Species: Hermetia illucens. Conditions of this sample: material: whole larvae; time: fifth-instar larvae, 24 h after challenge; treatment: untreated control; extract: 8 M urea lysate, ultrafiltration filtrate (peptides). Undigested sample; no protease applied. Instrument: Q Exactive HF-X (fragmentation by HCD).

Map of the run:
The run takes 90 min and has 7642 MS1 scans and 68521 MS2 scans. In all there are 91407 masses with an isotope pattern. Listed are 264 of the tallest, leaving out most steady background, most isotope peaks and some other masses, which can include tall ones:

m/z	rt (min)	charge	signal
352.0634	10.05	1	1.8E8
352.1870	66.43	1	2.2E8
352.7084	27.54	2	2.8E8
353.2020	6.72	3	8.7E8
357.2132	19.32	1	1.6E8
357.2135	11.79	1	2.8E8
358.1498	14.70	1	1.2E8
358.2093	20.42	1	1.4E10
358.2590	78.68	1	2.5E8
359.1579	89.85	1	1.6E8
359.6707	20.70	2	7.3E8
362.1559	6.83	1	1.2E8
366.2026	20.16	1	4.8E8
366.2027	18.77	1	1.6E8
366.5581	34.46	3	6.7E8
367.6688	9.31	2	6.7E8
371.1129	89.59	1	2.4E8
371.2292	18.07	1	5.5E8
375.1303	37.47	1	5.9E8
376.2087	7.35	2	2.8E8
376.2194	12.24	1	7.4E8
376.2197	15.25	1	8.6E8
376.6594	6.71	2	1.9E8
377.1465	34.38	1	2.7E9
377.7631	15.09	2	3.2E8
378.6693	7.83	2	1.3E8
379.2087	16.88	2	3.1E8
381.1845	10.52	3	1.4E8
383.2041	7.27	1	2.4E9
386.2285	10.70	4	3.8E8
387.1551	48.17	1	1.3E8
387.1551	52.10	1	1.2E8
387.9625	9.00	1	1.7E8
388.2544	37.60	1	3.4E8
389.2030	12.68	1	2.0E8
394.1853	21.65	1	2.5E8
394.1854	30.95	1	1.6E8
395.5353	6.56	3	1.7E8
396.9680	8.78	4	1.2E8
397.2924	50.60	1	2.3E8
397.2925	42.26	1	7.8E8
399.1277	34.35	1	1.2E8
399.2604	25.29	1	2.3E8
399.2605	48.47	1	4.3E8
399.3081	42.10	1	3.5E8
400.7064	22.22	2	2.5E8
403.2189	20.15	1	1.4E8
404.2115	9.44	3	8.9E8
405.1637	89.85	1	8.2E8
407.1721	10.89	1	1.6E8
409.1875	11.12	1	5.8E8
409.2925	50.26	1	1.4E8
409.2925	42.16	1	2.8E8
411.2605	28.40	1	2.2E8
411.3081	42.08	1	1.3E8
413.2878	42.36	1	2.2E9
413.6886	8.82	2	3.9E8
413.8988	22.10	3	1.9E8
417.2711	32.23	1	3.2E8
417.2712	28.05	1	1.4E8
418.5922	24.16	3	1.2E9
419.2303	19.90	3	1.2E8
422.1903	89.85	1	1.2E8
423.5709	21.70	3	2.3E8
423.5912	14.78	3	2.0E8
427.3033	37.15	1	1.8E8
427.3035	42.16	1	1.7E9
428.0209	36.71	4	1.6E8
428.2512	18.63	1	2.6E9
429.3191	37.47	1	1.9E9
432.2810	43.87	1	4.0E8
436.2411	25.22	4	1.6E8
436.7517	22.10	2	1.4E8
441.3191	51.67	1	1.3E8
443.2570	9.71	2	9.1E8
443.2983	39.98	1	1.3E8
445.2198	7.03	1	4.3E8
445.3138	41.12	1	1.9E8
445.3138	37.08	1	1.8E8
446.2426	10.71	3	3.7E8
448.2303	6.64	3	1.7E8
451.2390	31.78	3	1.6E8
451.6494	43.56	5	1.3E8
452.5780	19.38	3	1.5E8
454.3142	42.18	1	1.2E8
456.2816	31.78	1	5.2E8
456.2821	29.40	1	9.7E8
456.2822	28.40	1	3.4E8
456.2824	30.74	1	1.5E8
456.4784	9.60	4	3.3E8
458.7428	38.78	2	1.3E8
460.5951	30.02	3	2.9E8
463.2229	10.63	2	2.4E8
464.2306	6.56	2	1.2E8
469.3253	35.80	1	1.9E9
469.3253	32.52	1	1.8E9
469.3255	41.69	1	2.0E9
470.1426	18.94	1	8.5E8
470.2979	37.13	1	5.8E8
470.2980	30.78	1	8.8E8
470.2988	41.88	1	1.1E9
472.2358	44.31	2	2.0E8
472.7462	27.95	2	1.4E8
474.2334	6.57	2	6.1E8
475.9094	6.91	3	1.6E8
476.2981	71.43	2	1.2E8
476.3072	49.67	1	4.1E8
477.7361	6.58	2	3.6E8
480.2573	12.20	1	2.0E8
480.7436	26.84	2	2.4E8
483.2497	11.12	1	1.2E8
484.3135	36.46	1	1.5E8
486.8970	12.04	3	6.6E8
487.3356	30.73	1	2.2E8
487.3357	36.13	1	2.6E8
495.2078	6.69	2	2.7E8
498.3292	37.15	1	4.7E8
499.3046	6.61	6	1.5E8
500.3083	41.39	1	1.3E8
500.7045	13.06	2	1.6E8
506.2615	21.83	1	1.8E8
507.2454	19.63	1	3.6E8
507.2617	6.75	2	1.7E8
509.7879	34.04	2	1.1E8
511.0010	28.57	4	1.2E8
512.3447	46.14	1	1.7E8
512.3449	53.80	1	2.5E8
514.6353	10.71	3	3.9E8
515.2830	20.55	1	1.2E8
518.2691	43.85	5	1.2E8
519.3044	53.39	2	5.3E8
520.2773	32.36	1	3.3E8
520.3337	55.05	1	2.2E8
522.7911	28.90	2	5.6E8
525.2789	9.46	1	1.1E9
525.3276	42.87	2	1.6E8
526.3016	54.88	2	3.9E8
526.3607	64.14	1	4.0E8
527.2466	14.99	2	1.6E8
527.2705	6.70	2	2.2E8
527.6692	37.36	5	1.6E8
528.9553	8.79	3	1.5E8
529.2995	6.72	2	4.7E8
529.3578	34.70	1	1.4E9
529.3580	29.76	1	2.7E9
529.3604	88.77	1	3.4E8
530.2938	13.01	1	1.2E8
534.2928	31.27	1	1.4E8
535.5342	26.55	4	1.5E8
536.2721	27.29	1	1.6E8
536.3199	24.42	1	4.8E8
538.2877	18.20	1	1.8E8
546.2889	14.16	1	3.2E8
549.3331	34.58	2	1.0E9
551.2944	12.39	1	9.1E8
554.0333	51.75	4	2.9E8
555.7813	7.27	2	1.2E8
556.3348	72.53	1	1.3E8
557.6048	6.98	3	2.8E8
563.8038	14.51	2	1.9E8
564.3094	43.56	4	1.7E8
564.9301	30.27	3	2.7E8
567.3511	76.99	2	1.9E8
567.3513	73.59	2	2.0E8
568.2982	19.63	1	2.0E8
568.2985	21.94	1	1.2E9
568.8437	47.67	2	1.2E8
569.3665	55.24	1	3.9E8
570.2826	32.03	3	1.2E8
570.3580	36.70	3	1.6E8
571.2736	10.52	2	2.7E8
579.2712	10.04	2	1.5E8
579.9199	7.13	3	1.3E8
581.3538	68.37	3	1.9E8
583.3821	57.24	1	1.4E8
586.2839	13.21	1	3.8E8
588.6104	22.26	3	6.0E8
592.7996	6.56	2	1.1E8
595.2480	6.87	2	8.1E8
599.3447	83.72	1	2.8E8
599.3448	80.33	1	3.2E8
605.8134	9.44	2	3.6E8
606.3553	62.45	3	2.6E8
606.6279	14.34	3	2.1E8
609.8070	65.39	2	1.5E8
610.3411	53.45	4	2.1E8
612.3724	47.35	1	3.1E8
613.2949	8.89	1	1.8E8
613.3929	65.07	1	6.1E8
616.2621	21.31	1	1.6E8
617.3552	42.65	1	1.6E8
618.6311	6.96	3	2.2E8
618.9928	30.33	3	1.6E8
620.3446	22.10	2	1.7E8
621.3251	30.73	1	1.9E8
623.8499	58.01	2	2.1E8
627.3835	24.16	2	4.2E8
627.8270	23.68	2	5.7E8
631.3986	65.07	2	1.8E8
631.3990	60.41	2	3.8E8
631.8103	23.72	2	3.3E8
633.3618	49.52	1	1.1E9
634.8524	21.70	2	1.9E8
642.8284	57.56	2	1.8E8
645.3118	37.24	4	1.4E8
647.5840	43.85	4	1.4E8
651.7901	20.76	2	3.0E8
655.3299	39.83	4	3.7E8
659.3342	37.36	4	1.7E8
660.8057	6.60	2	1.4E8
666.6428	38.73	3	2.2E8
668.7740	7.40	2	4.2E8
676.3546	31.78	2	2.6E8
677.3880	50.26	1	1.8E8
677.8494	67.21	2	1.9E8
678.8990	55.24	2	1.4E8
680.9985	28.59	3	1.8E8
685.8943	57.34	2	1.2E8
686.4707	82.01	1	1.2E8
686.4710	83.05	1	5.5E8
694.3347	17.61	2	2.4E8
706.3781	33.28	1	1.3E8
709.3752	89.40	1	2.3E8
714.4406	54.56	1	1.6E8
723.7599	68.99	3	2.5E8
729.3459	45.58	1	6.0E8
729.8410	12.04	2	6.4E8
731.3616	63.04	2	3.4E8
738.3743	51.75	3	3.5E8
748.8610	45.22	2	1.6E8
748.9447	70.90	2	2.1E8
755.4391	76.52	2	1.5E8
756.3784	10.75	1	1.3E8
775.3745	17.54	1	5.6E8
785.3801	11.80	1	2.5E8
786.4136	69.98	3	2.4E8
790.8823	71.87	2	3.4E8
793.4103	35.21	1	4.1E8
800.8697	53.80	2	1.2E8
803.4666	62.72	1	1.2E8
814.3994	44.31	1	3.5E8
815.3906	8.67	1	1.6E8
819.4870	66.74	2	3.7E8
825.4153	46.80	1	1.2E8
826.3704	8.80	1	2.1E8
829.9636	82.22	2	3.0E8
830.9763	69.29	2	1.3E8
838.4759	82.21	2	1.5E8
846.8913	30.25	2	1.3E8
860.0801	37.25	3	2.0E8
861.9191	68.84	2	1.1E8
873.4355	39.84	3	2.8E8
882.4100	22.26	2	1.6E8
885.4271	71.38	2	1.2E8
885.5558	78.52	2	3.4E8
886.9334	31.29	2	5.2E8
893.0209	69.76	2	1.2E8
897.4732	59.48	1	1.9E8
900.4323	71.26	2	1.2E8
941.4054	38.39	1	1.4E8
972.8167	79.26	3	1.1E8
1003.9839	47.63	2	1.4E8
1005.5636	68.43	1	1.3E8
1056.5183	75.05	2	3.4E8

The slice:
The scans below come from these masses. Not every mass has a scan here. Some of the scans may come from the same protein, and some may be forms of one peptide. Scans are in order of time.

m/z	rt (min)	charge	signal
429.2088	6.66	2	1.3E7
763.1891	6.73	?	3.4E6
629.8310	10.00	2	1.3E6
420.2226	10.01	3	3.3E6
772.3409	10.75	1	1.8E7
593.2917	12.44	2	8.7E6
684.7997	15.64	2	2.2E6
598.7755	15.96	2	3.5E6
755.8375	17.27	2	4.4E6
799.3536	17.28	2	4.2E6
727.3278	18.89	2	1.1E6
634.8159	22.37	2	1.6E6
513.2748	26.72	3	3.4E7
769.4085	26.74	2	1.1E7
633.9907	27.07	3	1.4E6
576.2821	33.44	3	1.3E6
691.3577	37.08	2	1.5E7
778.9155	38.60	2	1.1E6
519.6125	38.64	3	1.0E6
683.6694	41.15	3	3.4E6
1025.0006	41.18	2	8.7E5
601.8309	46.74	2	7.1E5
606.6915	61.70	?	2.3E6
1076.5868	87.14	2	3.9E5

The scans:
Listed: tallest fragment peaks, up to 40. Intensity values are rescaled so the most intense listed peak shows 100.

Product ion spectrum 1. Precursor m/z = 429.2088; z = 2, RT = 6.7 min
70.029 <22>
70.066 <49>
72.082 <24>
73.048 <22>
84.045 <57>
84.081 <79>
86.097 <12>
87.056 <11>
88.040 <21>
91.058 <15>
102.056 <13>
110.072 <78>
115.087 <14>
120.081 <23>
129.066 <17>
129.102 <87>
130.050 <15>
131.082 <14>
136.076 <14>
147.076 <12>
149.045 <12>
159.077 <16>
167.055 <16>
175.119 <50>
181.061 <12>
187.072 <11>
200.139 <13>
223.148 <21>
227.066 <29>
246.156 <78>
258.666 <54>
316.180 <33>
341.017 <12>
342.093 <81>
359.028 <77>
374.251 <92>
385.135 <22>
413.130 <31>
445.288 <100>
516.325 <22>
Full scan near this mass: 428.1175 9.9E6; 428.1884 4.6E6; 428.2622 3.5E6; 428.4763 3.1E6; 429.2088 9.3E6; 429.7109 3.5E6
Match: (-17.03)-QDDAAKAR, probability 99%
From: Uncharacterized protein (HERILL_LOCUS13447, A0A7R8V1A2)
Explained peaks:
70.029 <22> ?
70.066 <49> ?
72.082 <24> ?
73.048 <22> ?
84.045 <57> a1+
84.081 <79> immonium K-NH3
86.097 <12> ?
87.056 <11> ?
88.040 <21> immonium D
91.058 <15> ?
102.056 <13> ?
110.072 <78> ?
115.087 <14> ?
120.081 <23> ?
129.066 <17> ?
129.102 <87> ?
130.050 <15> ?
131.082 <14> ?
136.076 <14> ?
147.076 <12> ?
149.045 <12> ?
159.077 <16> internal DA-CO
167.055 <16> ?
175.119 <50> y1+
181.061 <12> ?
187.072 <11> internal DA
200.139 <13> internal AK
223.148 <21> y4++
227.066 <29> b2+
246.156 <78> y2+
258.666 <54> y5++
316.180 <33> y6++
341.017 <12> ?
342.093 <81> b3+
359.028 <77> ?
374.251 <92> y3+
385.135 <22> a4+
413.130 <31> b4+
445.288 <100> y4+
516.325 <22> y5+

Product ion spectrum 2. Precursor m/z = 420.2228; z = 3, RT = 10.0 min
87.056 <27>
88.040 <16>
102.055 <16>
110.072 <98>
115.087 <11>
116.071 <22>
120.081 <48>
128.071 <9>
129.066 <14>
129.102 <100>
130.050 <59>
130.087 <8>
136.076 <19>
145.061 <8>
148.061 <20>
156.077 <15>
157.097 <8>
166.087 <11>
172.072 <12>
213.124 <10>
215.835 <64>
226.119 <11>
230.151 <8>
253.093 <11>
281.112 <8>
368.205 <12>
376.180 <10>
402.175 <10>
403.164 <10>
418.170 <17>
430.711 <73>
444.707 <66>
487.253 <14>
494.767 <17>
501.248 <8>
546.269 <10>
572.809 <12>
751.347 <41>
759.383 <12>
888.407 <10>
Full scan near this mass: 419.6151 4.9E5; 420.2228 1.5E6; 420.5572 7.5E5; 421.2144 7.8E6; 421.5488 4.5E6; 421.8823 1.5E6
Match: NGVTKNVKHDF, probability 99%
From: Alpha-mannosidase (HERILL_LOCUS8991, A0A7R8USG3)
Explained peaks:
87.056 <27> a1+
88.040 <16> immonium D
102.055 <16> ?
110.072 <98> immonium H
115.087 <11> ?
116.071 <22> ?
120.081 <48> immonium F
128.071 <9> ?
129.066 <14> ?
129.102 <100> ?
130.050 <59> ?
130.087 <8> ?
136.076 <19> ?
145.061 <8> ?
148.061 <20> ?
156.077 <15> ?
157.097 <8> ?
166.087 <11> y1+
172.072 <12> b2+
213.124 <10> ?
215.835 <64> ?
226.119 <11> ?
230.151 <8> ?
253.093 <11> ?
281.112 <8> y2+
368.205 <12> ?
376.180 <10> ?
402.175 <10> ?
403.164 <10> ?
418.170 <17> y3+
430.711 <73> ?
444.707 <66> ?
487.253 <14> ?
494.767 <17> y8++
501.248 <8> ?
546.269 <10> y4+
572.809 <12> y10++
751.347 <41> ?
759.383 <12> y6+
888.407 <10> ?

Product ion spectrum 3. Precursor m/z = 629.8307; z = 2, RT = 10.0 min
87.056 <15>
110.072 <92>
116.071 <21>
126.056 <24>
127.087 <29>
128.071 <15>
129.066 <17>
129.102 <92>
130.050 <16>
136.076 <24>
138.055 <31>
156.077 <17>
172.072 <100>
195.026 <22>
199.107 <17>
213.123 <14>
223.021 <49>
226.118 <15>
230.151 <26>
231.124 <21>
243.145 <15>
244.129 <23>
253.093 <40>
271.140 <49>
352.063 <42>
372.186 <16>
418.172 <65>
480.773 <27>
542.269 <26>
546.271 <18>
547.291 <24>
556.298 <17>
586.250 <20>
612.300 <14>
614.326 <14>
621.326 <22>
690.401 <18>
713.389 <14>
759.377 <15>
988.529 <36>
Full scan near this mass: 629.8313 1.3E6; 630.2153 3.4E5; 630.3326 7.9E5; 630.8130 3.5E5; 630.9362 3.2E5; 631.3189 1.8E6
Same neutral mass as scan 2, at another charge and at about the same time. Shared peaks include scan 2's b2+, y3+, y4+ and y6+.
Match: NGVTKNVKHDF, probability 99%
From: Alpha-mannosidase (HERILL_LOCUS8991, A0A7R8USG3)
Explained peaks:
87.056 <15> a1+
110.072 <92> immonium H
116.071 <21> ?
126.056 <24> ?
127.087 <29> ?
128.071 <15> ?
129.066 <17> ?
129.102 <92> ?
130.050 <16> ?
136.076 <24> ?
138.055 <31> ?
156.077 <17> ?
172.072 <100> b2+
195.026 <22> ?
199.107 <17> ?
213.123 <14> ?
223.021 <49> ?
226.118 <15> ?
230.151 <26> internal TK
231.124 <21> ?
243.145 <15> a3+
244.129 <23> ?
253.093 <40> internal HD
271.140 <49> b3+
352.063 <42> ?
372.186 <16> b4+
418.172 <65> y3+
480.773 <27> b9-H2O++
542.269 <26> ?
546.271 <18> y4+
547.291 <24> b10++
556.298 <17> ?
586.250 <20> ?
612.300 <14> ?
614.326 <14> b6+
621.326 <22> ?
690.401 <18> ?
713.389 <14> b7+
759.377 <15> y6+
988.529 <36> y8+

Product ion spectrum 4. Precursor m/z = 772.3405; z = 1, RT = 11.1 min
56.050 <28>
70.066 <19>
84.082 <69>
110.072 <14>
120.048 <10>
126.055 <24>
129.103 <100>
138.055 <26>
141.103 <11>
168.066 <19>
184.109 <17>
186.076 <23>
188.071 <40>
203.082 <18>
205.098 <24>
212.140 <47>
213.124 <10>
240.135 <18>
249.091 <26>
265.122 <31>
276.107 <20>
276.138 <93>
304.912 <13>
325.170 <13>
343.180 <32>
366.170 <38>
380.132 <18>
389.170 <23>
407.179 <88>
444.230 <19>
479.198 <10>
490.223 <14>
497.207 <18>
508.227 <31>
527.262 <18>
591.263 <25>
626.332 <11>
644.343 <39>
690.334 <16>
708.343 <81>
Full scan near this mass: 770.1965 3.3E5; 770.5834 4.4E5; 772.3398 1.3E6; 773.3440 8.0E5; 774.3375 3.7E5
Match: VHGMGQSG, probability 60%
From: Neuronal membrane glycoprotein M6-b (HERILL_LOCUS3502, A0A7R8YP78), if the peptide is right
Explained peaks:
56.050 <28> ?
70.066 <19> ?
84.082 <69> ?
110.072 <14> immonium H
120.048 <10> ?
126.055 <24> ?
129.103 <100> ?
138.055 <26> ?
141.103 <11> ?
168.066 <19> ?
184.109 <17> ?
186.076 <23> ?
188.071 <40> ?
203.082 <18> ?
205.098 <24> ?
212.140 <47> ?
213.124 <10> ?
240.135 <18> ?
249.091 <26> ?
265.122 <31> ?
276.107 <20> ?
276.138 <93> ?
304.912 <13> ?
325.170 <13> ?
343.180 <32> ?
366.170 <38> ?
380.132 <18> ?
389.170 <23> ?
407.179 <88> b4-H2O+
444.230 <19> ?
479.198 <10> y5+
490.223 <14> ?
497.207 <18> ?
508.227 <31> ?
527.262 <18> ?
591.263 <25> ?
626.332 <11> ?
644.343 <39> ?
690.334 <16> ?
708.343 <81> ?

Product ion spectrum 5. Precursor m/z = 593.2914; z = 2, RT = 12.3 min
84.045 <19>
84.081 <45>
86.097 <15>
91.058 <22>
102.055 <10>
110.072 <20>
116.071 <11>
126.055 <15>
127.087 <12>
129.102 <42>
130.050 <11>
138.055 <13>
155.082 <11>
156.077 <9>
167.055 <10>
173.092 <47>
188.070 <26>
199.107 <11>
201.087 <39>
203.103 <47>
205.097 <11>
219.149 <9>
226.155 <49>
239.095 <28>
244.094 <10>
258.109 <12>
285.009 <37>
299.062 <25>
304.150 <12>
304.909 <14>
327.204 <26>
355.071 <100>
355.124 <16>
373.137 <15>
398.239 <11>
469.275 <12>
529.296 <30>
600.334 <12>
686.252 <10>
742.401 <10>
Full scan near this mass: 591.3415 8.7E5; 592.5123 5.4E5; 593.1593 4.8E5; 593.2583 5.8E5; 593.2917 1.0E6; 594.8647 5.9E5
Match: AEGDAAAAPKTPS, probability 99%
From: Uncharacterized protein (HERILL_LOCUS13447, A0A7R8V1A2)
Explained peaks:
84.045 <19> immonium E-H2O
84.081 <45> immonium K-NH3
86.097 <15> ?
91.058 <22> ?
102.055 <10> immonium E
110.072 <20> ?
116.071 <11> ?
126.055 <15> ?
127.087 <12> ?
129.102 <42> ?
130.050 <11> ?
138.055 <13> ?
155.082 <11> ?
156.077 <9> ?
167.055 <10> ?
173.092 <47> a2+
188.070 <26> ?
199.107 <11> ?
201.087 <39> b2+
203.103 <47> y2+
205.097 <11> ?
219.149 <9> ?
226.155 <49> ?
239.095 <28> ?
244.094 <10> internal GDA
258.109 <12> b3+
285.009 <37> ?
299.062 <25> ?
304.150 <12> y3+
304.909 <14> ?
327.204 <26> internal PKT
355.071 <100> ?
355.124 <16> b4-H2O+
373.137 <15> b4+
398.239 <11> internal APKT
469.275 <12> ?
529.296 <30> y5+
600.334 <12> y6+
686.252 <10> ?
742.401 <10> y8+

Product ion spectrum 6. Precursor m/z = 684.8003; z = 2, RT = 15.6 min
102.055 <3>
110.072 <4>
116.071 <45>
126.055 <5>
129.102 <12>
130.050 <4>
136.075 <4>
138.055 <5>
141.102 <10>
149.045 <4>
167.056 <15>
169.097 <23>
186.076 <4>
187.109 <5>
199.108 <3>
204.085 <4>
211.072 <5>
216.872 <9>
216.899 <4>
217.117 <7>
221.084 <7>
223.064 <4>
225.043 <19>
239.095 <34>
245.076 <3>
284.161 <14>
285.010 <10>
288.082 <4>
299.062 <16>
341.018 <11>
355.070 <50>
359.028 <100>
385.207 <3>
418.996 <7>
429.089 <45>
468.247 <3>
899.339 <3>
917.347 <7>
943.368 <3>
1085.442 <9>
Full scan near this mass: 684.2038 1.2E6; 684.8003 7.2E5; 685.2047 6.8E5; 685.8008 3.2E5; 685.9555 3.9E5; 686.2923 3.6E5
Match: GDDEENKEPAPAP, probability 90%
From: Uncharacterized protein (HERILL_LOCUS13447, A0A7R8V1A2)
Explained peaks:
102.055 <3> immonium E
110.072 <4> ?
116.071 <45> y1+
126.055 <5> ?
129.102 <12> ?
130.050 <4> ?
136.075 <4> ?
138.055 <5> ?
141.102 <10> ?
149.045 <4> ?
167.056 <15> ?
169.097 <23> y2-H2O+
186.076 <4> ?
187.109 <5> y2+
199.108 <3> ?
204.085 <4> ?
211.072 <5> ?
216.872 <9> ?
216.899 <4> ?
217.117 <7> ?
221.084 <7> ?
223.064 <4> ?
225.043 <19> ?
239.095 <34> ?
245.076 <3> ?
284.161 <14> y3+
285.010 <10> ?
288.082 <4> b3+
299.062 <16> ?
341.018 <11> ?
355.070 <50> ?
359.028 <100> ?
385.207 <3> ?
418.996 <7> ?
429.089 <45> ?
468.247 <3> ?
899.339 <3> b8-H2O+
917.347 <7> b8+
943.368 <3> ?
1085.442 <9> b10+

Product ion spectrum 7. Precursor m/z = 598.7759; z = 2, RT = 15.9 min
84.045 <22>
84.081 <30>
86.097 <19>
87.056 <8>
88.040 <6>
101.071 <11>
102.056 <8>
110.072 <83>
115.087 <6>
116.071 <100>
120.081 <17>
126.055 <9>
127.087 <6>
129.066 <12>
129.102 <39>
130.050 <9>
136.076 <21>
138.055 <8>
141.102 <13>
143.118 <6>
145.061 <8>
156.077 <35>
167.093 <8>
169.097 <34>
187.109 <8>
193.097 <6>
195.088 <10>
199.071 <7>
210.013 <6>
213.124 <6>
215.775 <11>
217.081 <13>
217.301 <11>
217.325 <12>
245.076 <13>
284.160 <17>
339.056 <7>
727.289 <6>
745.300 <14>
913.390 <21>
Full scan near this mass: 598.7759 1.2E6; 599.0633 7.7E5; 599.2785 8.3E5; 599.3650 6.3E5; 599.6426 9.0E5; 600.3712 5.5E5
Compared with scan 6, the neutral mass is about 172.05 Da lighter. Recurring here: that scan's y1+, y2+ and y3+. Shifted by that mass: that scan's b8+ to 745.300 (b6+ here), b10+ to 913.390 (b8+ here).
Match: DEENKEPAPAP, probability 98%
From: Uncharacterized protein (HERILL_LOCUS13447, A0A7R8V1A2)
Explained peaks:
84.045 <22> immonium E-H2O
84.081 <30> immonium K-NH3
86.097 <19> ?
87.056 <8> immonium N
88.040 <6> a1+
101.071 <11> ?
102.056 <8> immonium E
110.072 <83> ?
115.087 <6> ?
116.071 <100> y1+
120.081 <17> ?
126.055 <9> ?
127.087 <6> ?
129.066 <12> ?
129.102 <39> ?
130.050 <9> ?
136.076 <21> ?
138.055 <8> ?
141.102 <13> ?
143.118 <6> ?
145.061 <8> ?
156.077 <35> ?
167.093 <8> ?
169.097 <34> y2-H2O+
187.109 <8> y2+
193.097 <6> ?
195.088 <10> ?
199.071 <7> ?
210.013 <6> ?
213.124 <6> ?
215.775 <11> ?
217.081 <13> a2+
217.301 <11> ?
217.325 <12> ?
245.076 <13> b2+
284.160 <17> y3+
339.056 <7> ?
727.289 <6> b6-H2O+
745.300 <14> b6+
913.390 <21> b8+

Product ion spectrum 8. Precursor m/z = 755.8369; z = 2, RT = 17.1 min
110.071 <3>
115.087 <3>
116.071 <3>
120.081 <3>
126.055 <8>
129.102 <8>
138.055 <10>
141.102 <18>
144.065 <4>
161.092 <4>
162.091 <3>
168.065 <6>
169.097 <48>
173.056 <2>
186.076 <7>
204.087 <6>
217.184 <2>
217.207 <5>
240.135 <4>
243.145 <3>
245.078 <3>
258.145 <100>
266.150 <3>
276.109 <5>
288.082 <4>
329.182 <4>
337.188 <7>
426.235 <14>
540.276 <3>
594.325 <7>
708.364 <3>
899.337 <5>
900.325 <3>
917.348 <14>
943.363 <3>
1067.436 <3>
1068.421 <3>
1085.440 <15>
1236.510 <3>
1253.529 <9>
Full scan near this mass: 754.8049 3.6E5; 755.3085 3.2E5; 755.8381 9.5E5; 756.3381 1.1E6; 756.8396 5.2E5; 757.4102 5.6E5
Against scan 6, this peptide measures about 142.07 Da heavier. Shared peaks include that scan's b3+, b8+ and b10+. Shifted by that mass: that scan's y1+ to 258.145 (y3+ here), y2+ to 329.182 (y4+ here), y3+ to 426.235 (y5+ here).
Match: GDDEENKEPAPAPAA, probability 99%
From: Uncharacterized protein (HERILL_LOCUS13447, A0A7R8V1A2)
Explained peaks:
110.071 <3> ?
115.087 <3> ?
116.071 <3> ?
120.081 <3> ?
126.055 <8> ?
129.102 <8> ?
138.055 <10> ?
141.102 <18> internal PA-CO
144.065 <4> ?
161.092 <4> y2+
162.091 <3> ?
168.065 <6> ?
169.097 <48> internal PA
173.056 <2> b2+
186.076 <7> ?
204.087 <6> ?
217.184 <2> ?
217.207 <5> ?
240.135 <4> y3-H2O+
243.145 <3> internal NK
245.078 <3> internal DE
258.145 <100> y3+
266.150 <3> internal PAP
276.109 <5> ?
288.082 <4> b3+
329.182 <4> y4+
337.188 <7> internal PAPA
426.235 <14> y5+
540.276 <3> ?
594.325 <7> y7+
708.364 <3> ?
899.337 <5> b8-H2O+
900.325 <3> b8-NH3+
917.348 <14> b8+
943.363 <3> ?
1067.436 <3> b10-H2O+
1068.421 <3> b10-NH3+
1085.440 <15> b10+
1236.510 <3> b12-NH3+
1253.529 <9> b12+

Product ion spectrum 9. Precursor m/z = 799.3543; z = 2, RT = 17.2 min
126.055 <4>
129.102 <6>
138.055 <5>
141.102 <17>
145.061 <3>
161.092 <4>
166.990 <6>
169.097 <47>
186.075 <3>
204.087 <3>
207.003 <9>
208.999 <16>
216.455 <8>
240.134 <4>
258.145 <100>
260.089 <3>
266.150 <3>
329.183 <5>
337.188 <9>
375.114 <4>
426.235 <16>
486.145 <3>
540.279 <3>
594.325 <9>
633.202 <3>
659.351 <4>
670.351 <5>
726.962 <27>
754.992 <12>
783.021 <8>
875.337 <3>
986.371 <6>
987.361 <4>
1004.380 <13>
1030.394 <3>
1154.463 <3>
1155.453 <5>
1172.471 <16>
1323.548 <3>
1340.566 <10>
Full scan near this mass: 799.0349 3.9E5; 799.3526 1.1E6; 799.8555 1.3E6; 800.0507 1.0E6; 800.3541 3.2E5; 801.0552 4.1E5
Against scan 8, the neutral mass is about 87.03 Da heavier. Recurring here: that scan's y2+, y3+, y4+, y5+ and y7+. Shifted by that mass: scan 8's b2+ to 260.089 (b3+ here), b3+ to 375.114 (b4+ here), b8+ to 1004.380 (b9+ here), b10+ to 1172.471 (b11+ here), b12+ to 1340.566 (b13+ here).
Match: SGDDEENKEPAPAPAA, probability 99%
From: Uncharacterized protein (HERILL_LOCUS13447, A0A7R8V1A2)
Explained peaks:
126.055 <4> ?
129.102 <6> ?
138.055 <5> ?
141.102 <17> internal PA-CO
145.061 <3> b2+
161.092 <4> y2+
166.990 <6> ?
169.097 <47> internal PA
186.075 <3> ?
204.087 <3> ?
207.003 <9> ?
208.999 <16> ?
216.455 <8> ?
240.134 <4> y3-H2O+
258.145 <100> y3+
260.089 <3> b3+
266.150 <3> internal PAP
329.183 <5> y4+
337.188 <9> internal PAPA
375.114 <4> b4+
426.235 <16> y5+
486.145 <3> b5-H2O+
540.279 <3> ?
594.325 <9> y7+
633.202 <3> b6+
659.351 <4> ?
670.351 <5> ?
726.962 <27> ?
754.992 <12> ?
783.021 <8> ?
875.337 <3> b8+
986.371 <6> b9-H2O+
987.361 <4> b9-NH3+
1004.380 <13> b9+
1030.394 <3> ?
1154.463 <3> b11-H2O+
1155.453 <5> b11-NH3+
1172.471 <16> b11+
1323.548 <3> b13-NH3+
1340.566 <10> b13+

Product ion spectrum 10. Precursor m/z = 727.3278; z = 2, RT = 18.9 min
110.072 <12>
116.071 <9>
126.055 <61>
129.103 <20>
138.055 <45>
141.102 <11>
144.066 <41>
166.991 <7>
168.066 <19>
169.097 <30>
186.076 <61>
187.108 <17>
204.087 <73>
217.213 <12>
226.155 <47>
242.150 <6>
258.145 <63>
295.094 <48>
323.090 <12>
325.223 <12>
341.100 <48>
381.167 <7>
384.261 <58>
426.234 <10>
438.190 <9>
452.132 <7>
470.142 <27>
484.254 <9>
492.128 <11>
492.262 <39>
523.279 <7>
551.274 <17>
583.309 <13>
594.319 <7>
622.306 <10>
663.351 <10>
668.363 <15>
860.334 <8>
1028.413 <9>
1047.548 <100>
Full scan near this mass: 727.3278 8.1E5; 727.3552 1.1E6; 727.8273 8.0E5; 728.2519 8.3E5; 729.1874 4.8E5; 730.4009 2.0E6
Compared with scan 8, the neutral mass is about 57.02 Da lighter. The peaks in common include scan 8's y3+, y5+ and y7+. Moved by the same mass: scan 8's b8+ to 860.334 (b7+ here), b10+ to 1028.413 (b9+ here).
Match: DDEENKEPAPAPAA, probability 60%
From: Uncharacterized protein (HERILL_LOCUS13447, A0A7R8V1A2), if the peptide is right
Explained peaks:
110.072 <12> ?
116.071 <9> ?
126.055 <61> ?
129.103 <20> ?
138.055 <45> ?
141.102 <11> ?
144.066 <41> ?
166.991 <7> ?
168.066 <19> ?
169.097 <30> ?
186.076 <61> ?
187.108 <17> ?
204.087 <73> ?
217.213 <12> ?
226.155 <47> ?
242.150 <6> ?
258.145 <63> y3+
295.094 <48> ?
323.090 <12> ?
325.223 <12> ?
341.100 <48> ?
381.167 <7> ?
384.261 <58> ?
426.234 <10> y5+
438.190 <9> ?
452.132 <7> ?
470.142 <27> ?
484.254 <9> ?
492.128 <11> ?
492.262 <39> ?
523.279 <7> ?
551.274 <17> ?
583.309 <13> ?
594.319 <7> y7+
622.306 <10> ?
663.351 <10> ?
668.363 <15> ?
860.334 <8> b7+
1028.413 <9> b9+
1047.548 <100> ?

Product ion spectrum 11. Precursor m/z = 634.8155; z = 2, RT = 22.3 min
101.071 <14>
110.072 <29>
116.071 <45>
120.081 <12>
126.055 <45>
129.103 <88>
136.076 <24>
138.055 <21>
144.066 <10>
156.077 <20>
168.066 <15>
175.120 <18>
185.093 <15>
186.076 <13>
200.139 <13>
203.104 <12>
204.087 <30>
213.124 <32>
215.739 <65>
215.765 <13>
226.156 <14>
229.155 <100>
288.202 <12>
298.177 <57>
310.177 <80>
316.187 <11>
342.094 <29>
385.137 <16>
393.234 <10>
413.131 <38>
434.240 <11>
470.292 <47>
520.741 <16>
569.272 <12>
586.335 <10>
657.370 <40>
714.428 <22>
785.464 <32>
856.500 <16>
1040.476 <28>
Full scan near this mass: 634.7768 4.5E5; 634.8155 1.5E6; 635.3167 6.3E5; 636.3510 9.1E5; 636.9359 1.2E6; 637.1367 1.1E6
Relative to scan 1, this peptide measures about 411.21 Da heavier. Recurring here: that scan's b3+ and b4+. Moved by the same mass: scan 1's y1+ to 586.335 (y5+ here), y2+ to 657.370 (y6+ here), y3+ to 785.464 (y7+ here), y4+ to 856.500 (y8+ here).
Match: (-17.03)-QDDAAKARSNPL, probability 99%
From: Uncharacterized protein (HERILL_LOCUS13447, A0A7R8V1A2)
Explained peaks:
101.071 <14> immonium Q
110.072 <29> ?
116.071 <45> ?
120.081 <12> ?
126.055 <45> ?
129.103 <88> ?
136.076 <24> ?
138.055 <21> ?
144.066 <10> ?
156.077 <20> ?
168.066 <15> ?
175.120 <18> ?
185.093 <15> ?
186.076 <13> ?
200.139 <13> ?
203.104 <12> ?
204.087 <30> ?
213.124 <32> ?
215.739 <65> ?
215.765 <13> ?
226.156 <14> ?
229.155 <100> y2+
288.202 <12> ?
298.177 <57> ?
310.177 <80> ?
316.187 <11> ?
342.094 <29> b3+
385.137 <16> a4+
393.234 <10> y7++
413.131 <38> b4+
434.240 <11> ?
470.292 <47> ?
520.741 <16> b10++
569.272 <12> b11++
586.335 <10> y5+
657.370 <40> y6+
714.428 <22> ?
785.464 <32> y7+
856.500 <16> y8+
1040.476 <28> b10+

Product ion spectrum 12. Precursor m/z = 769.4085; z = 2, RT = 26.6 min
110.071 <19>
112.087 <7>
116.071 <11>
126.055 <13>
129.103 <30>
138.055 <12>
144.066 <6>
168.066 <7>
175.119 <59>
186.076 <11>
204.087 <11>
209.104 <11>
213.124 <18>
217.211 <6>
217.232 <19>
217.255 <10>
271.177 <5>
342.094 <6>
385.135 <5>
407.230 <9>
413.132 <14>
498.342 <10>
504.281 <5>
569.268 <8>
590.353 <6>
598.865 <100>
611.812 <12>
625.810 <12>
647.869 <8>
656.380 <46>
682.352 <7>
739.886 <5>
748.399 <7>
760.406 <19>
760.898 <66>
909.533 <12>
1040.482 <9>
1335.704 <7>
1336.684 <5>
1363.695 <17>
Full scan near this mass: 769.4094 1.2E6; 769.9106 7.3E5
Relative to scan 11, this peptide measures about 269.19 Da heavier. Recurring here: that scan's b3+, b4+, b10+ and b11++. Moved by the same mass: that scan's y2+ to 498.342 (y4+ here).
Match: (-17.03)-QDDAAKARSNPLLR, probability 99%
From: Uncharacterized protein (HERILL_LOCUS13447, A0A7R8V1A2)
Explained peaks:
110.071 <19> ?
112.087 <7> immonium R-NH3
116.071 <11> ?
126.055 <13> ?
129.103 <30> ?
138.055 <12> ?
144.066 <6> ?
168.066 <7> ?
175.119 <59> y1+
186.076 <11> ?
204.087 <11> ?
209.104 <11> ?
213.124 <18> ?
217.211 <6> ?
217.232 <19> ?
217.255 <10> ?
271.177 <5> y2-NH3+
342.094 <6> b3+
385.135 <5> a4+
407.230 <9> ?
413.132 <14> b4+
498.342 <10> y4+
504.281 <5> ?
569.268 <8> b11++
590.353 <6> y11-NH3++
598.865 <100> y11++
611.812 <12> ?
625.810 <12> b12++
647.869 <8> y12-NH3++
656.380 <46> y12++
682.352 <7> b13++
739.886 <5> ?
748.399 <7> ?
760.406 <19> precursor-H2O++
760.898 <66> precursor-NH3++
909.533 <12> y8-NH3+
1040.482 <9> b10+
1335.704 <7> a13+
1336.684 <5> ?
1363.695 <17> b13+

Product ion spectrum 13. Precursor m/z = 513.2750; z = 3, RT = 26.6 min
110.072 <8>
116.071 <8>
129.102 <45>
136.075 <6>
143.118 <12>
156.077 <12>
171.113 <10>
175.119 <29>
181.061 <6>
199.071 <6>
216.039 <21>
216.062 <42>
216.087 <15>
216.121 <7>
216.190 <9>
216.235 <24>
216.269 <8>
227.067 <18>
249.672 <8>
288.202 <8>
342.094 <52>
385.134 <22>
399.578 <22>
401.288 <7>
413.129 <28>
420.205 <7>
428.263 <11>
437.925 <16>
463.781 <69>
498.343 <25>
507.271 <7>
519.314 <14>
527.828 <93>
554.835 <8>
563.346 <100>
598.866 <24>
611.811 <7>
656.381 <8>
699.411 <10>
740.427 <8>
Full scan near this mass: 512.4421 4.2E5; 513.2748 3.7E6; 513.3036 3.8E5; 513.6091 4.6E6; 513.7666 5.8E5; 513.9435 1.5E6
Same neutral mass as scan 12, at another charge and at about the same time. The peaks in common include that scan's b3+, b4+, y1+, y4+, y11++ and y12++.
Match: (-17.03)-QDDAAKARSNPLLR, probability 99%
From: Uncharacterized protein (HERILL_LOCUS13447, A0A7R8V1A2)
Explained peaks:
110.072 <8> ?
116.071 <8> ?
129.102 <45> ?
136.075 <6> ?
143.118 <12> ?
156.077 <12> ?
171.113 <10> ?
175.119 <29> y1+
181.061 <6> ?
199.071 <6> a2+
216.039 <21> ?
216.062 <42> ?
216.087 <15> ?
216.121 <7> ?
216.190 <9> ?
216.235 <24> ?
216.269 <8> ?
227.067 <18> b2+
249.672 <8> y4++
288.202 <8> y2+
342.094 <52> b3+
385.134 <22> a4+
399.578 <22> y11+++
401.288 <7> y3+
413.129 <28> b4+
420.205 <7> b8++
428.263 <11> y7++
437.925 <16> y12+++
463.781 <69> y8++
498.343 <25> y4+
507.271 <7> precursor-H2O+++
519.314 <14> y9-NH3++
527.828 <93> y9++
554.835 <8> y10-NH3++
563.346 <100> y10++
598.866 <24> y11++
611.811 <7> ?
656.381 <8> y12++
699.411 <10> y6+
740.427 <8> ?

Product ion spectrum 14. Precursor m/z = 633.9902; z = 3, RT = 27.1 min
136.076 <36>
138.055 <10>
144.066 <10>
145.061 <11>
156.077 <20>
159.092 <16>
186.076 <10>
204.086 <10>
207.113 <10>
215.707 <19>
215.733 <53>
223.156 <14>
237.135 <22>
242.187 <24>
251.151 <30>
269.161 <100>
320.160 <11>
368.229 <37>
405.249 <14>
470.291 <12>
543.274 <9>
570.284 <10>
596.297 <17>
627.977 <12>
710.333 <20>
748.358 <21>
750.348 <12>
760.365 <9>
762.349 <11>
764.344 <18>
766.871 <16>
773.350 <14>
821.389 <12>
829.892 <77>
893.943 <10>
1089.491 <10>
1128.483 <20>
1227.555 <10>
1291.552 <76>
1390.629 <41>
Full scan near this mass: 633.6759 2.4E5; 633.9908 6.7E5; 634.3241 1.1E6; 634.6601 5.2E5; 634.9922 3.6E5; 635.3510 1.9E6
Match: IKYANERQPTESDVHL, probability 90%
From: Alpha-mannosidase (HERILL_LOCUS8991, A0A7R8USG3)
Explained peaks:
136.076 <36> immonium Y
138.055 <10> ?
144.066 <10> ?
145.061 <11> ?
156.077 <20> ?
159.092 <16> ?
186.076 <10> ?
204.086 <10> ?
207.113 <10> ?
215.707 <19> ?
215.733 <53> ?
223.156 <14> ?
237.135 <22> internal VH
242.187 <24> b2+
251.151 <30> y2-H2O+
269.161 <100> y2+
320.160 <11> ?
368.229 <37> y3+
405.249 <14> b3+
470.291 <12> ?
543.274 <9> ?
570.284 <10> y5+
596.297 <17> y15+++
627.977 <12> ?
710.333 <20> ?
748.358 <21> y13++
750.348 <12> ?
760.365 <9> ?
762.349 <11> ?
764.344 <18> ?
766.871 <16> b13++
773.350 <14> ?
821.389 <12> ?
829.892 <77> y14++
893.943 <10> y15++
1089.491 <10> ?
1128.483 <20> ?
1227.555 <10> ?
1291.552 <76> ?
1390.629 <41> ?

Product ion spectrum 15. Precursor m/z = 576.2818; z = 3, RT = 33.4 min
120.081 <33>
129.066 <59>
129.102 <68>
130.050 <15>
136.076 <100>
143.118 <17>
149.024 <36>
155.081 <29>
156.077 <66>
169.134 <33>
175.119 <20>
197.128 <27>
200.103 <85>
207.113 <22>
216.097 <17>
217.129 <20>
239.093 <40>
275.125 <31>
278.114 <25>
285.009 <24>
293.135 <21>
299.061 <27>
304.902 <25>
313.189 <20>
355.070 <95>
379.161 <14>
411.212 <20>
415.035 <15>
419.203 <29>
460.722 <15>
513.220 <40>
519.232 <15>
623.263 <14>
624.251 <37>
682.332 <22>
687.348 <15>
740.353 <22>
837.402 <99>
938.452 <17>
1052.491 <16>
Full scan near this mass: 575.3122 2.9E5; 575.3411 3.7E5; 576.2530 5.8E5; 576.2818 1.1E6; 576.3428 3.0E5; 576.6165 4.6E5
Match: GAAQLAYNTPVQGYHH, probability 99%
From: Cuticle protein (HERILL_LOCUS9269, A0A7R8YUS2)
Explained peaks:
120.081 <33> ?
129.066 <59> b2+
129.102 <68> ?
130.050 <15> ?
136.076 <100> immonium Y
143.118 <17> ?
149.024 <36> ?
155.081 <29> ?
156.077 <66> y1+
169.134 <33> internal PV-CO
175.119 <20> ?
197.128 <27> internal PV
200.103 <85> b3+
207.113 <22> ?
216.097 <17> internal NT
217.129 <20> ?
239.093 <40> ?
275.125 <31> y2-H2O+
278.114 <25> internal YN
285.009 <24> ?
293.135 <21> y2+
299.061 <27> ?
304.902 <25> ?
313.189 <20> internal AQL
355.070 <95> ?
379.161 <14> internal YNT
411.212 <20> ?
415.035 <15> ?
419.203 <29> y7++
460.722 <15> y8-H2O++
513.220 <40> y4+
519.232 <15> ?
623.263 <14> ?
624.251 <37> y5-NH3+
682.332 <22> internal PVQGYH
687.348 <15> ?
740.353 <22> y6+
837.402 <99> y7+
938.452 <17> y8+
1052.491 <16> y9+

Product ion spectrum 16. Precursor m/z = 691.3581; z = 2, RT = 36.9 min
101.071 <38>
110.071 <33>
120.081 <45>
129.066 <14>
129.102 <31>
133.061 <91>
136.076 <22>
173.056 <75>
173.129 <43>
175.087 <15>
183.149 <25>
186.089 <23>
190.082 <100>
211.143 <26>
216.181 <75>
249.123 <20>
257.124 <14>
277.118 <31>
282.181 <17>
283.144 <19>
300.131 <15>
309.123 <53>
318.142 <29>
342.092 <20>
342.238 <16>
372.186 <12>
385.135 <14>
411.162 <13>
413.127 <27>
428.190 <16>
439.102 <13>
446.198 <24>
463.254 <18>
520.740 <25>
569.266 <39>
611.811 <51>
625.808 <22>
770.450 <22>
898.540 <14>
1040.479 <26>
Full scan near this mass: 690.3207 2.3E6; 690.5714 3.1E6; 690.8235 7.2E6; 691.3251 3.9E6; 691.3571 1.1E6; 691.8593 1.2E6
Against scan 11, the neutral mass is about 113.09 Da heavier. The peaks in common include scan 11's b3+, b4+, b10+, b10++ and b11++. Shifted by that mass: that scan's y2+ to 342.238 (y3+ here), y6+ to 770.450 (y7+ here), y7+ to 898.540 (y8+ here).
Match: (-17.03)-QDDAAKARSNPLL, probability 99%
From: Uncharacterized protein (HERILL_LOCUS13447, A0A7R8V1A2)
Explained peaks:
101.071 <38> immonium Q
110.071 <33> ?
120.081 <45> ?
129.066 <14> ?
129.102 <31> ?
133.061 <91> ?
136.076 <22> ?
173.056 <75> ?
173.129 <43> ?
175.087 <15> ?
183.149 <25> ?
186.089 <23> ?
190.082 <100> ?
211.143 <26> ?
216.181 <75> ?
249.123 <20> ?
257.124 <14> ?
277.118 <31> ?
282.181 <17> ?
283.144 <19> ?
300.131 <15> ?
309.123 <53> ?
318.142 <29> ?
342.092 <20> b3+
342.238 <16> y3+
372.186 <12> ?
385.135 <14> a4+
411.162 <13> ?
413.127 <27> b4+
428.190 <16> ?
439.102 <13> ?
446.198 <24> ?
463.254 <18> ?
520.740 <25> b10++
569.266 <39> b11++
611.811 <51> ?
625.808 <22> b12++
770.450 <22> y7+
898.540 <14> y8+
1040.479 <26> b10+

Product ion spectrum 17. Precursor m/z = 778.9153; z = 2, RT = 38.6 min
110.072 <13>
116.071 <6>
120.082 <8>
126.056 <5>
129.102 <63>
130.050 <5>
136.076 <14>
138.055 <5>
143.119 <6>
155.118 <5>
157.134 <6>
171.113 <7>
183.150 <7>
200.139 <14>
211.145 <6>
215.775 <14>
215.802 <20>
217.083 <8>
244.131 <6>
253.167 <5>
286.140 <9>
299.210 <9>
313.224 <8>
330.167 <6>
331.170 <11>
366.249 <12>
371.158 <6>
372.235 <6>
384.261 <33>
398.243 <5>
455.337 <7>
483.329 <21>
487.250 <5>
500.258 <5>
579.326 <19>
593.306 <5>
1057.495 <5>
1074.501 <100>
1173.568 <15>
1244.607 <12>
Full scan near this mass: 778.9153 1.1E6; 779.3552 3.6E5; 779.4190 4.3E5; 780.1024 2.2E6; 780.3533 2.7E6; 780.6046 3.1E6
Match: LAKAVPANGYRSYF, probability 60%
From: Alpha-mannosidase (HERILL_LOCUS8991, A0A7R8USG3), if the peptide is right
Explained peaks:
110.072 <13> ?
116.071 <6> ?
120.082 <8> immonium F
126.056 <5> ?
129.102 <63> ?
130.050 <5> ?
136.076 <14> immonium Y
138.055 <5> ?
143.119 <6> internal AV-CO
155.118 <5> ?
157.134 <6> a2+
171.113 <7> internal AV
183.150 <7> ?
200.139 <14> internal AK
211.145 <6> ?
215.775 <14> ?
215.802 <20> ?
217.083 <8> ?
244.131 <6> ?
253.167 <5> ?
286.140 <9> ?
299.210 <9> internal KAV
313.224 <8> b3+
330.167 <6> ?
331.170 <11> ?
366.249 <12> b4-H2O+
371.158 <6> ?
372.235 <6> ?
384.261 <33> b4+
398.243 <5> ?
455.337 <7> a5+
483.329 <21> b5+
487.250 <5> ?
500.258 <5> ?
579.326 <19> ?
593.306 <5> ?
1057.495 <5> ?
1074.501 <100> y9+
1173.568 <15> y10+
1244.607 <12> y11+

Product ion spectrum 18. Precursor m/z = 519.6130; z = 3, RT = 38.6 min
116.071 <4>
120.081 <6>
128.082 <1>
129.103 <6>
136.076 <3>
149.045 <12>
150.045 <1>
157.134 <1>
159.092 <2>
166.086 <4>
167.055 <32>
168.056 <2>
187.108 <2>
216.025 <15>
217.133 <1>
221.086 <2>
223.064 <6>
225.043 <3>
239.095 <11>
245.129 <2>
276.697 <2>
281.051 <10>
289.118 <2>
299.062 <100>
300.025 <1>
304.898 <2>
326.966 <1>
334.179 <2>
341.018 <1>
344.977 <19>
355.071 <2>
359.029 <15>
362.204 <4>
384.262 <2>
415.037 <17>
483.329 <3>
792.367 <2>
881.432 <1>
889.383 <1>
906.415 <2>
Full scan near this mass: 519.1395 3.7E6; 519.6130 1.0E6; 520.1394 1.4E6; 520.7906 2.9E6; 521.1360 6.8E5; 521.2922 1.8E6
Match: LAKAVPANGYRSYF, probability 90%
From: Alpha-mannosidase (HERILL_LOCUS8991, A0A7R8USG3)
Explained peaks:
116.071 <4> ?
120.081 <6> immonium F
128.082 <1> ?
129.103 <6> ?
136.076 <3> immonium Y
149.045 <12> ?
150.045 <1> ?
157.134 <1> a2+
159.092 <2> ?
166.086 <4> y1+
167.055 <32> ?
168.056 <2> ?
187.108 <2> ?
216.025 <15> ?
217.133 <1> ?
221.086 <2> ?
223.064 <6> ?
225.043 <3> ?
239.095 <11> ?
245.129 <2> ?
276.697 <2> ?
281.051 <10> ?
289.118 <2> ?
299.062 <100> ?
300.025 <1> ?
304.898 <2> ?
326.966 <1> ?
334.179 <2> ?
341.018 <1> ?
344.977 <19> ?
355.071 <2> ?
359.029 <15> ?
362.204 <4> ?
384.262 <2> b4+
415.037 <17> ?
483.329 <3> b5+
792.367 <2> y6+
881.432 <1> ?
889.383 <1> y7-NH3+
906.415 <2> y7+

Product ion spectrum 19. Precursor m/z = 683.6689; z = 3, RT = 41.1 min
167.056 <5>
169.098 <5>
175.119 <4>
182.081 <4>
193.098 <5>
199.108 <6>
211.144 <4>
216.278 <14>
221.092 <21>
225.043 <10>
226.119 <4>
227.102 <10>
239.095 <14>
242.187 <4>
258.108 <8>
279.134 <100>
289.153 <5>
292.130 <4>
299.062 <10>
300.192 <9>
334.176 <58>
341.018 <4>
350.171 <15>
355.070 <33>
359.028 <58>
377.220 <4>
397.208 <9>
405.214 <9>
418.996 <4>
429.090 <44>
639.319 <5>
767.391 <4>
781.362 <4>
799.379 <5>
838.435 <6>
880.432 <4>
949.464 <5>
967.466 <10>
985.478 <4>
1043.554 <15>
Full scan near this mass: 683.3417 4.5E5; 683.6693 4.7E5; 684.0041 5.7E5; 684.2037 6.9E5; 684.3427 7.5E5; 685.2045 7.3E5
Match: EQLQHYVSPEAGAEIKSY, probability 90%
From: Pupal cuticle protein Edg-78E (HERILL_LOCUS5061, A0A7R8YTR8)
Explained peaks:
167.056 <5> ?
169.098 <5> ?
175.119 <4> ?
182.081 <4> y1+
193.098 <5> ?
199.108 <6> y3++
211.144 <4> ?
216.278 <14> ?
221.092 <21> ?
225.043 <10> ?
226.119 <4> ?
227.102 <10> ?
239.095 <14> ?
242.187 <4> ?
258.108 <8> b2+
279.134 <100> ?
289.153 <5> ?
292.130 <4> ?
299.062 <10> ?
300.192 <9> ?
334.176 <58> ?
341.018 <4> ?
350.171 <15> ?
355.070 <33> ?
359.028 <58> ?
377.220 <4> ?
397.208 <9> y3+
405.214 <9> ?
418.996 <4> ?
429.090 <44> ?
639.319 <5> ?
767.391 <4> y7+
781.362 <4> b6-H2O+
799.379 <5> b6+
838.435 <6> y8+
880.432 <4> b7-H2O+
949.464 <5> y9-H2O+
967.466 <10> y9+
985.478 <4> b8+
1043.554 <15> ?

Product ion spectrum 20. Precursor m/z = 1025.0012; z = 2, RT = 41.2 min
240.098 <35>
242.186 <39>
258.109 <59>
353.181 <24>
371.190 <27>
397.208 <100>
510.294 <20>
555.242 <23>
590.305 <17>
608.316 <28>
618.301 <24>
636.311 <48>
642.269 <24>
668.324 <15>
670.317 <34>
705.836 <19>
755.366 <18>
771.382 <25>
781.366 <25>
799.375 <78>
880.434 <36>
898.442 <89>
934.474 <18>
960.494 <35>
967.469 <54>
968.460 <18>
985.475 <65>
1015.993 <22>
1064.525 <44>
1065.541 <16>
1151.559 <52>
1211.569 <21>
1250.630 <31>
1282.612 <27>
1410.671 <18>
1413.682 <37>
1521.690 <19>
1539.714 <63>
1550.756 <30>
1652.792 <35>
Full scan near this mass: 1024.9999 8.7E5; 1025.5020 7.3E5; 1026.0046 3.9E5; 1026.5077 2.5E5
Same neutral mass as scan 19, at another charge and at about the same time. The peaks in common include that scan's b2+, b6+, b8+, y3+ and y9+.
Match: EQLQHYVSPEAGAEIKSY, probability 99%
From: Pupal cuticle protein Edg-78E (HERILL_LOCUS5061, A0A7R8YTR8)
Explained peaks:
240.098 <35> b2-H2O+
242.186 <39> internal IK
258.109 <59> b2+
353.181 <24> b3-H2O+
371.190 <27> b3+
397.208 <100> y3+
510.294 <20> y4+
555.242 <23> internal PEAGAE
590.305 <17> ?
608.316 <28> a5+
618.301 <24> b5-H2O+
636.311 <48> b5+
642.269 <24> ?
668.324 <15> ?
670.317 <34> b12++
705.836 <19> b13++
755.366 <18> ?
771.382 <25> a6+
781.366 <25> b6-H2O+
799.375 <78> b6+
880.434 <36> b7-H2O+
898.442 <89> b7+
934.474 <18> b17++
960.494 <35> y17++
967.469 <54> y9+
968.460 <18> b8-NH3+
985.475 <65> b8+
1015.993 <22> precursor-H2O++
1064.525 <44> y10+
1065.541 <16> ?
1151.559 <52> y11+
1211.569 <21> b10+
1250.630 <31> y12+
1282.612 <27> b11+
1410.671 <18> b13+
1413.682 <37> y13+
1521.690 <19> b14-H2O+
1539.714 <63> b14+
1550.756 <30> y14+
1652.792 <35> b15+

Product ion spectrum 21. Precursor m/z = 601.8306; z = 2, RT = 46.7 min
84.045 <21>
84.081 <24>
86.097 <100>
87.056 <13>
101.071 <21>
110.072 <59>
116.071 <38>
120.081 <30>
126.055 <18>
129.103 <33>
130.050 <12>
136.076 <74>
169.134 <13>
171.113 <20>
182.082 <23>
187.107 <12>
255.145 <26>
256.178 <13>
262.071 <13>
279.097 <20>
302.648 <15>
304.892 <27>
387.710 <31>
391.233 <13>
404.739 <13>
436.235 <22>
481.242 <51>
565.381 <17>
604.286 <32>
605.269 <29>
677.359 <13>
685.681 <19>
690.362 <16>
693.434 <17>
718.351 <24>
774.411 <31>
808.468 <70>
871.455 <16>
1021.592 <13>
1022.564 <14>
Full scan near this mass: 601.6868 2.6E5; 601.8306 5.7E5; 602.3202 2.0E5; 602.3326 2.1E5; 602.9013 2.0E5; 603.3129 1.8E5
Match: VRVPIQDVNY, probability 99%
From: Alpha-mannosidase (HERILL_LOCUS8991, A0A7R8USG3)
Explained peaks:
84.045 <21> immonium Q-NH3
84.081 <24> ?
86.097 <100> immonium L/I
87.056 <13> immonium N
101.071 <21> immonium Q
110.072 <59> ?
116.071 <38> ?
120.081 <30> ?
126.055 <18> ?
129.103 <33> ?
130.050 <12> ?
136.076 <74> immonium Y
169.134 <13> ?
171.113 <20> ?
182.082 <23> y1+
187.107 <12> ?
255.145 <26> ?
256.178 <13> b2+
262.071 <13> ?
279.097 <20> y2-NH3+
302.648 <15> ?
304.892 <27> ?
387.710 <31> ?
391.233 <13> ?
404.739 <13> b7++
436.235 <22> ?
481.242 <51> ?
565.381 <17> b5+
604.286 <32> ?
605.269 <29> ?
677.359 <13> ?
685.681 <19> ?
690.362 <16> ?
693.434 <17> b6+
718.351 <24> ?
774.411 <31> ?
808.468 <70> b7+
871.455 <16> ?
1021.592 <13> b9+
1022.564 <14> ?

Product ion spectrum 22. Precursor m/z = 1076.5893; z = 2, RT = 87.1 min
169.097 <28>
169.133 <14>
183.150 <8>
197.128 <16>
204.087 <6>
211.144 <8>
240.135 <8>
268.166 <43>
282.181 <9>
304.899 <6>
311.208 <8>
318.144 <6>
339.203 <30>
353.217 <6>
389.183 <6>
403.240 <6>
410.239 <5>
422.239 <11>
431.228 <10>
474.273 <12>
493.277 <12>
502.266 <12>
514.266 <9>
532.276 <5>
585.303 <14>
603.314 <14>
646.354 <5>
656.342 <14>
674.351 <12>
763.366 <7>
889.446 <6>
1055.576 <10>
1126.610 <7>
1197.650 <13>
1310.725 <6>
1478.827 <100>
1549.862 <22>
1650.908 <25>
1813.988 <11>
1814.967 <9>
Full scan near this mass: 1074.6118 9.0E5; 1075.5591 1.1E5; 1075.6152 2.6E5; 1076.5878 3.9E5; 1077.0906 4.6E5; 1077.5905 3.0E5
Match: GPLAYTAAFLDPKVVGKYEI, probability 50%; else GPLAYATAFLDPKVVGKYEI, probability 20%
The order of two neighbouring residues is in doubt.
Explained peaks for the first candidate:
169.097 <28> ?
169.133 <14> ?
183.150 <8> internal PL-CO
197.128 <16> ?
204.087 <6> ?
211.144 <8> internal PL
240.135 <8> ?
268.166 <43> b3+
282.181 <9> internal PLA
304.899 <6> ?
311.208 <8> a4+
318.144 <6> ?
339.203 <30> b4+
353.217 <6> ?
389.183 <6> ?
403.240 <6> ?
410.239 <5> ?
422.239 <11> ?
431.228 <10> ?
474.273 <12> a5+
493.277 <12> ?
502.266 <12> b5+
514.266 <9> ?
532.276 <5> ?
585.303 <14> b6-H2O+
603.314 <14> b6+
646.354 <5> a7+
656.342 <14> b7-H2O+
674.351 <12> b7+
763.366 <7> ?
889.446 <6> ?
1055.576 <10> ?
1126.610 <7> ?
1197.650 <13> ?
1310.725 <6> ?
1478.827 <100> y13+
1549.862 <22> y14+
1650.908 <25> y15+
1813.988 <11> y16+
1814.967 <9> ?

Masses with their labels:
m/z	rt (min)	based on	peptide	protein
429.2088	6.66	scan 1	(-17.03)-QDDAAKAR	Uncharacterized protein (A0A7R8V1A2)
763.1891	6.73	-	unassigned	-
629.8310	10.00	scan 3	NGVTKNVKHDF	Alpha-mannosidase (A0A7R8USG3)
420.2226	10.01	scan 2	NGVTKNVKHDF	Alpha-mannosidase (A0A7R8USG3)
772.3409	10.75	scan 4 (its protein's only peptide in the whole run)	VHGMGQSG (uncertain)	Neuronal membrane glycoprotein M6-b (A0A7R8YP78), if the peptide is right (rests on one peptide)
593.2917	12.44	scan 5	AEGDAAAAPKTPS	Uncharacterized protein (A0A7R8V1A2)
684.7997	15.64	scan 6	GDDEENKEPAPAP	Uncharacterized protein (A0A7R8V1A2)
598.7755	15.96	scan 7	DEENKEPAPAP	Uncharacterized protein (A0A7R8V1A2)
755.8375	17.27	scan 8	GDDEENKEPAPAPAA	Uncharacterized protein (A0A7R8V1A2)
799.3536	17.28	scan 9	SGDDEENKEPAPAPAA	Uncharacterized protein (A0A7R8V1A2)
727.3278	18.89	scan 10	DDEENKEPAPAPAA (uncertain)	Uncharacterized protein (A0A7R8V1A2), if the peptide is right
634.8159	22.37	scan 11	(-17.03)-QDDAAKARSNPL	Uncharacterized protein (A0A7R8V1A2)
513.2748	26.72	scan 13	(-17.03)-QDDAAKARSNPLLR	Uncharacterized protein (A0A7R8V1A2)
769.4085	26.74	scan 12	(-17.03)-QDDAAKARSNPLLR	Uncharacterized protein (A0A7R8V1A2)
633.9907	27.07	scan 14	IKYANERQPTESDVHL	Alpha-mannosidase (A0A7R8USG3)
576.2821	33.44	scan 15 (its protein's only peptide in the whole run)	GAAQLAYNTPVQGYHH	Cuticle protein (A0A7R8YUS2) (rests on one peptide)
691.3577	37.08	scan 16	(-17.03)-QDDAAKARSNPLL	Uncharacterized protein (A0A7R8V1A2)
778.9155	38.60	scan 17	LAKAVPANGYRSYF (uncertain)	Alpha-mannosidase (A0A7R8USG3), if the peptide is right
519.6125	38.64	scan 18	LAKAVPANGYRSYF	Alpha-mannosidase (A0A7R8USG3)
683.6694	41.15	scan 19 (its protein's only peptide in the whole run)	EQLQHYVSPEAGAEIKSY	Pupal cuticle protein Edg-78E (A0A7R8YTR8) (rests on one peptide)
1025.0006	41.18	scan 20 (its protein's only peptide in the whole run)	EQLQHYVSPEAGAEIKSY	Pupal cuticle protein Edg-78E (A0A7R8YTR8) (rests on one peptide)
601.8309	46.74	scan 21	VRVPIQDVNY	Alpha-mannosidase (A0A7R8USG3)
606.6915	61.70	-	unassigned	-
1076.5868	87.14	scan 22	GPLAYTAAFLDPKVVGKYEI (uncertain)	-

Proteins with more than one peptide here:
- Scans 1, 5, 6, 7, 8, 9, 11, 12, 13 and 16: 9 peptides of Uncharacterized protein (HERILL_LOCUS13447, A0A7R8V1A2). These scans cover residues 23-36, 129-144 and 176-188 of its 197 residues. Scan 10 may belong here too.
- Scans 2, 3, 14, 18 and 21: 4 peptides of Alpha-mannosidase (HERILL_LOCUS8991, A0A7R8USG3). These scans cover residues 321-336, 519-528, 566-579 and 630-640 of its 1085 residues. Scan 17 may belong here too.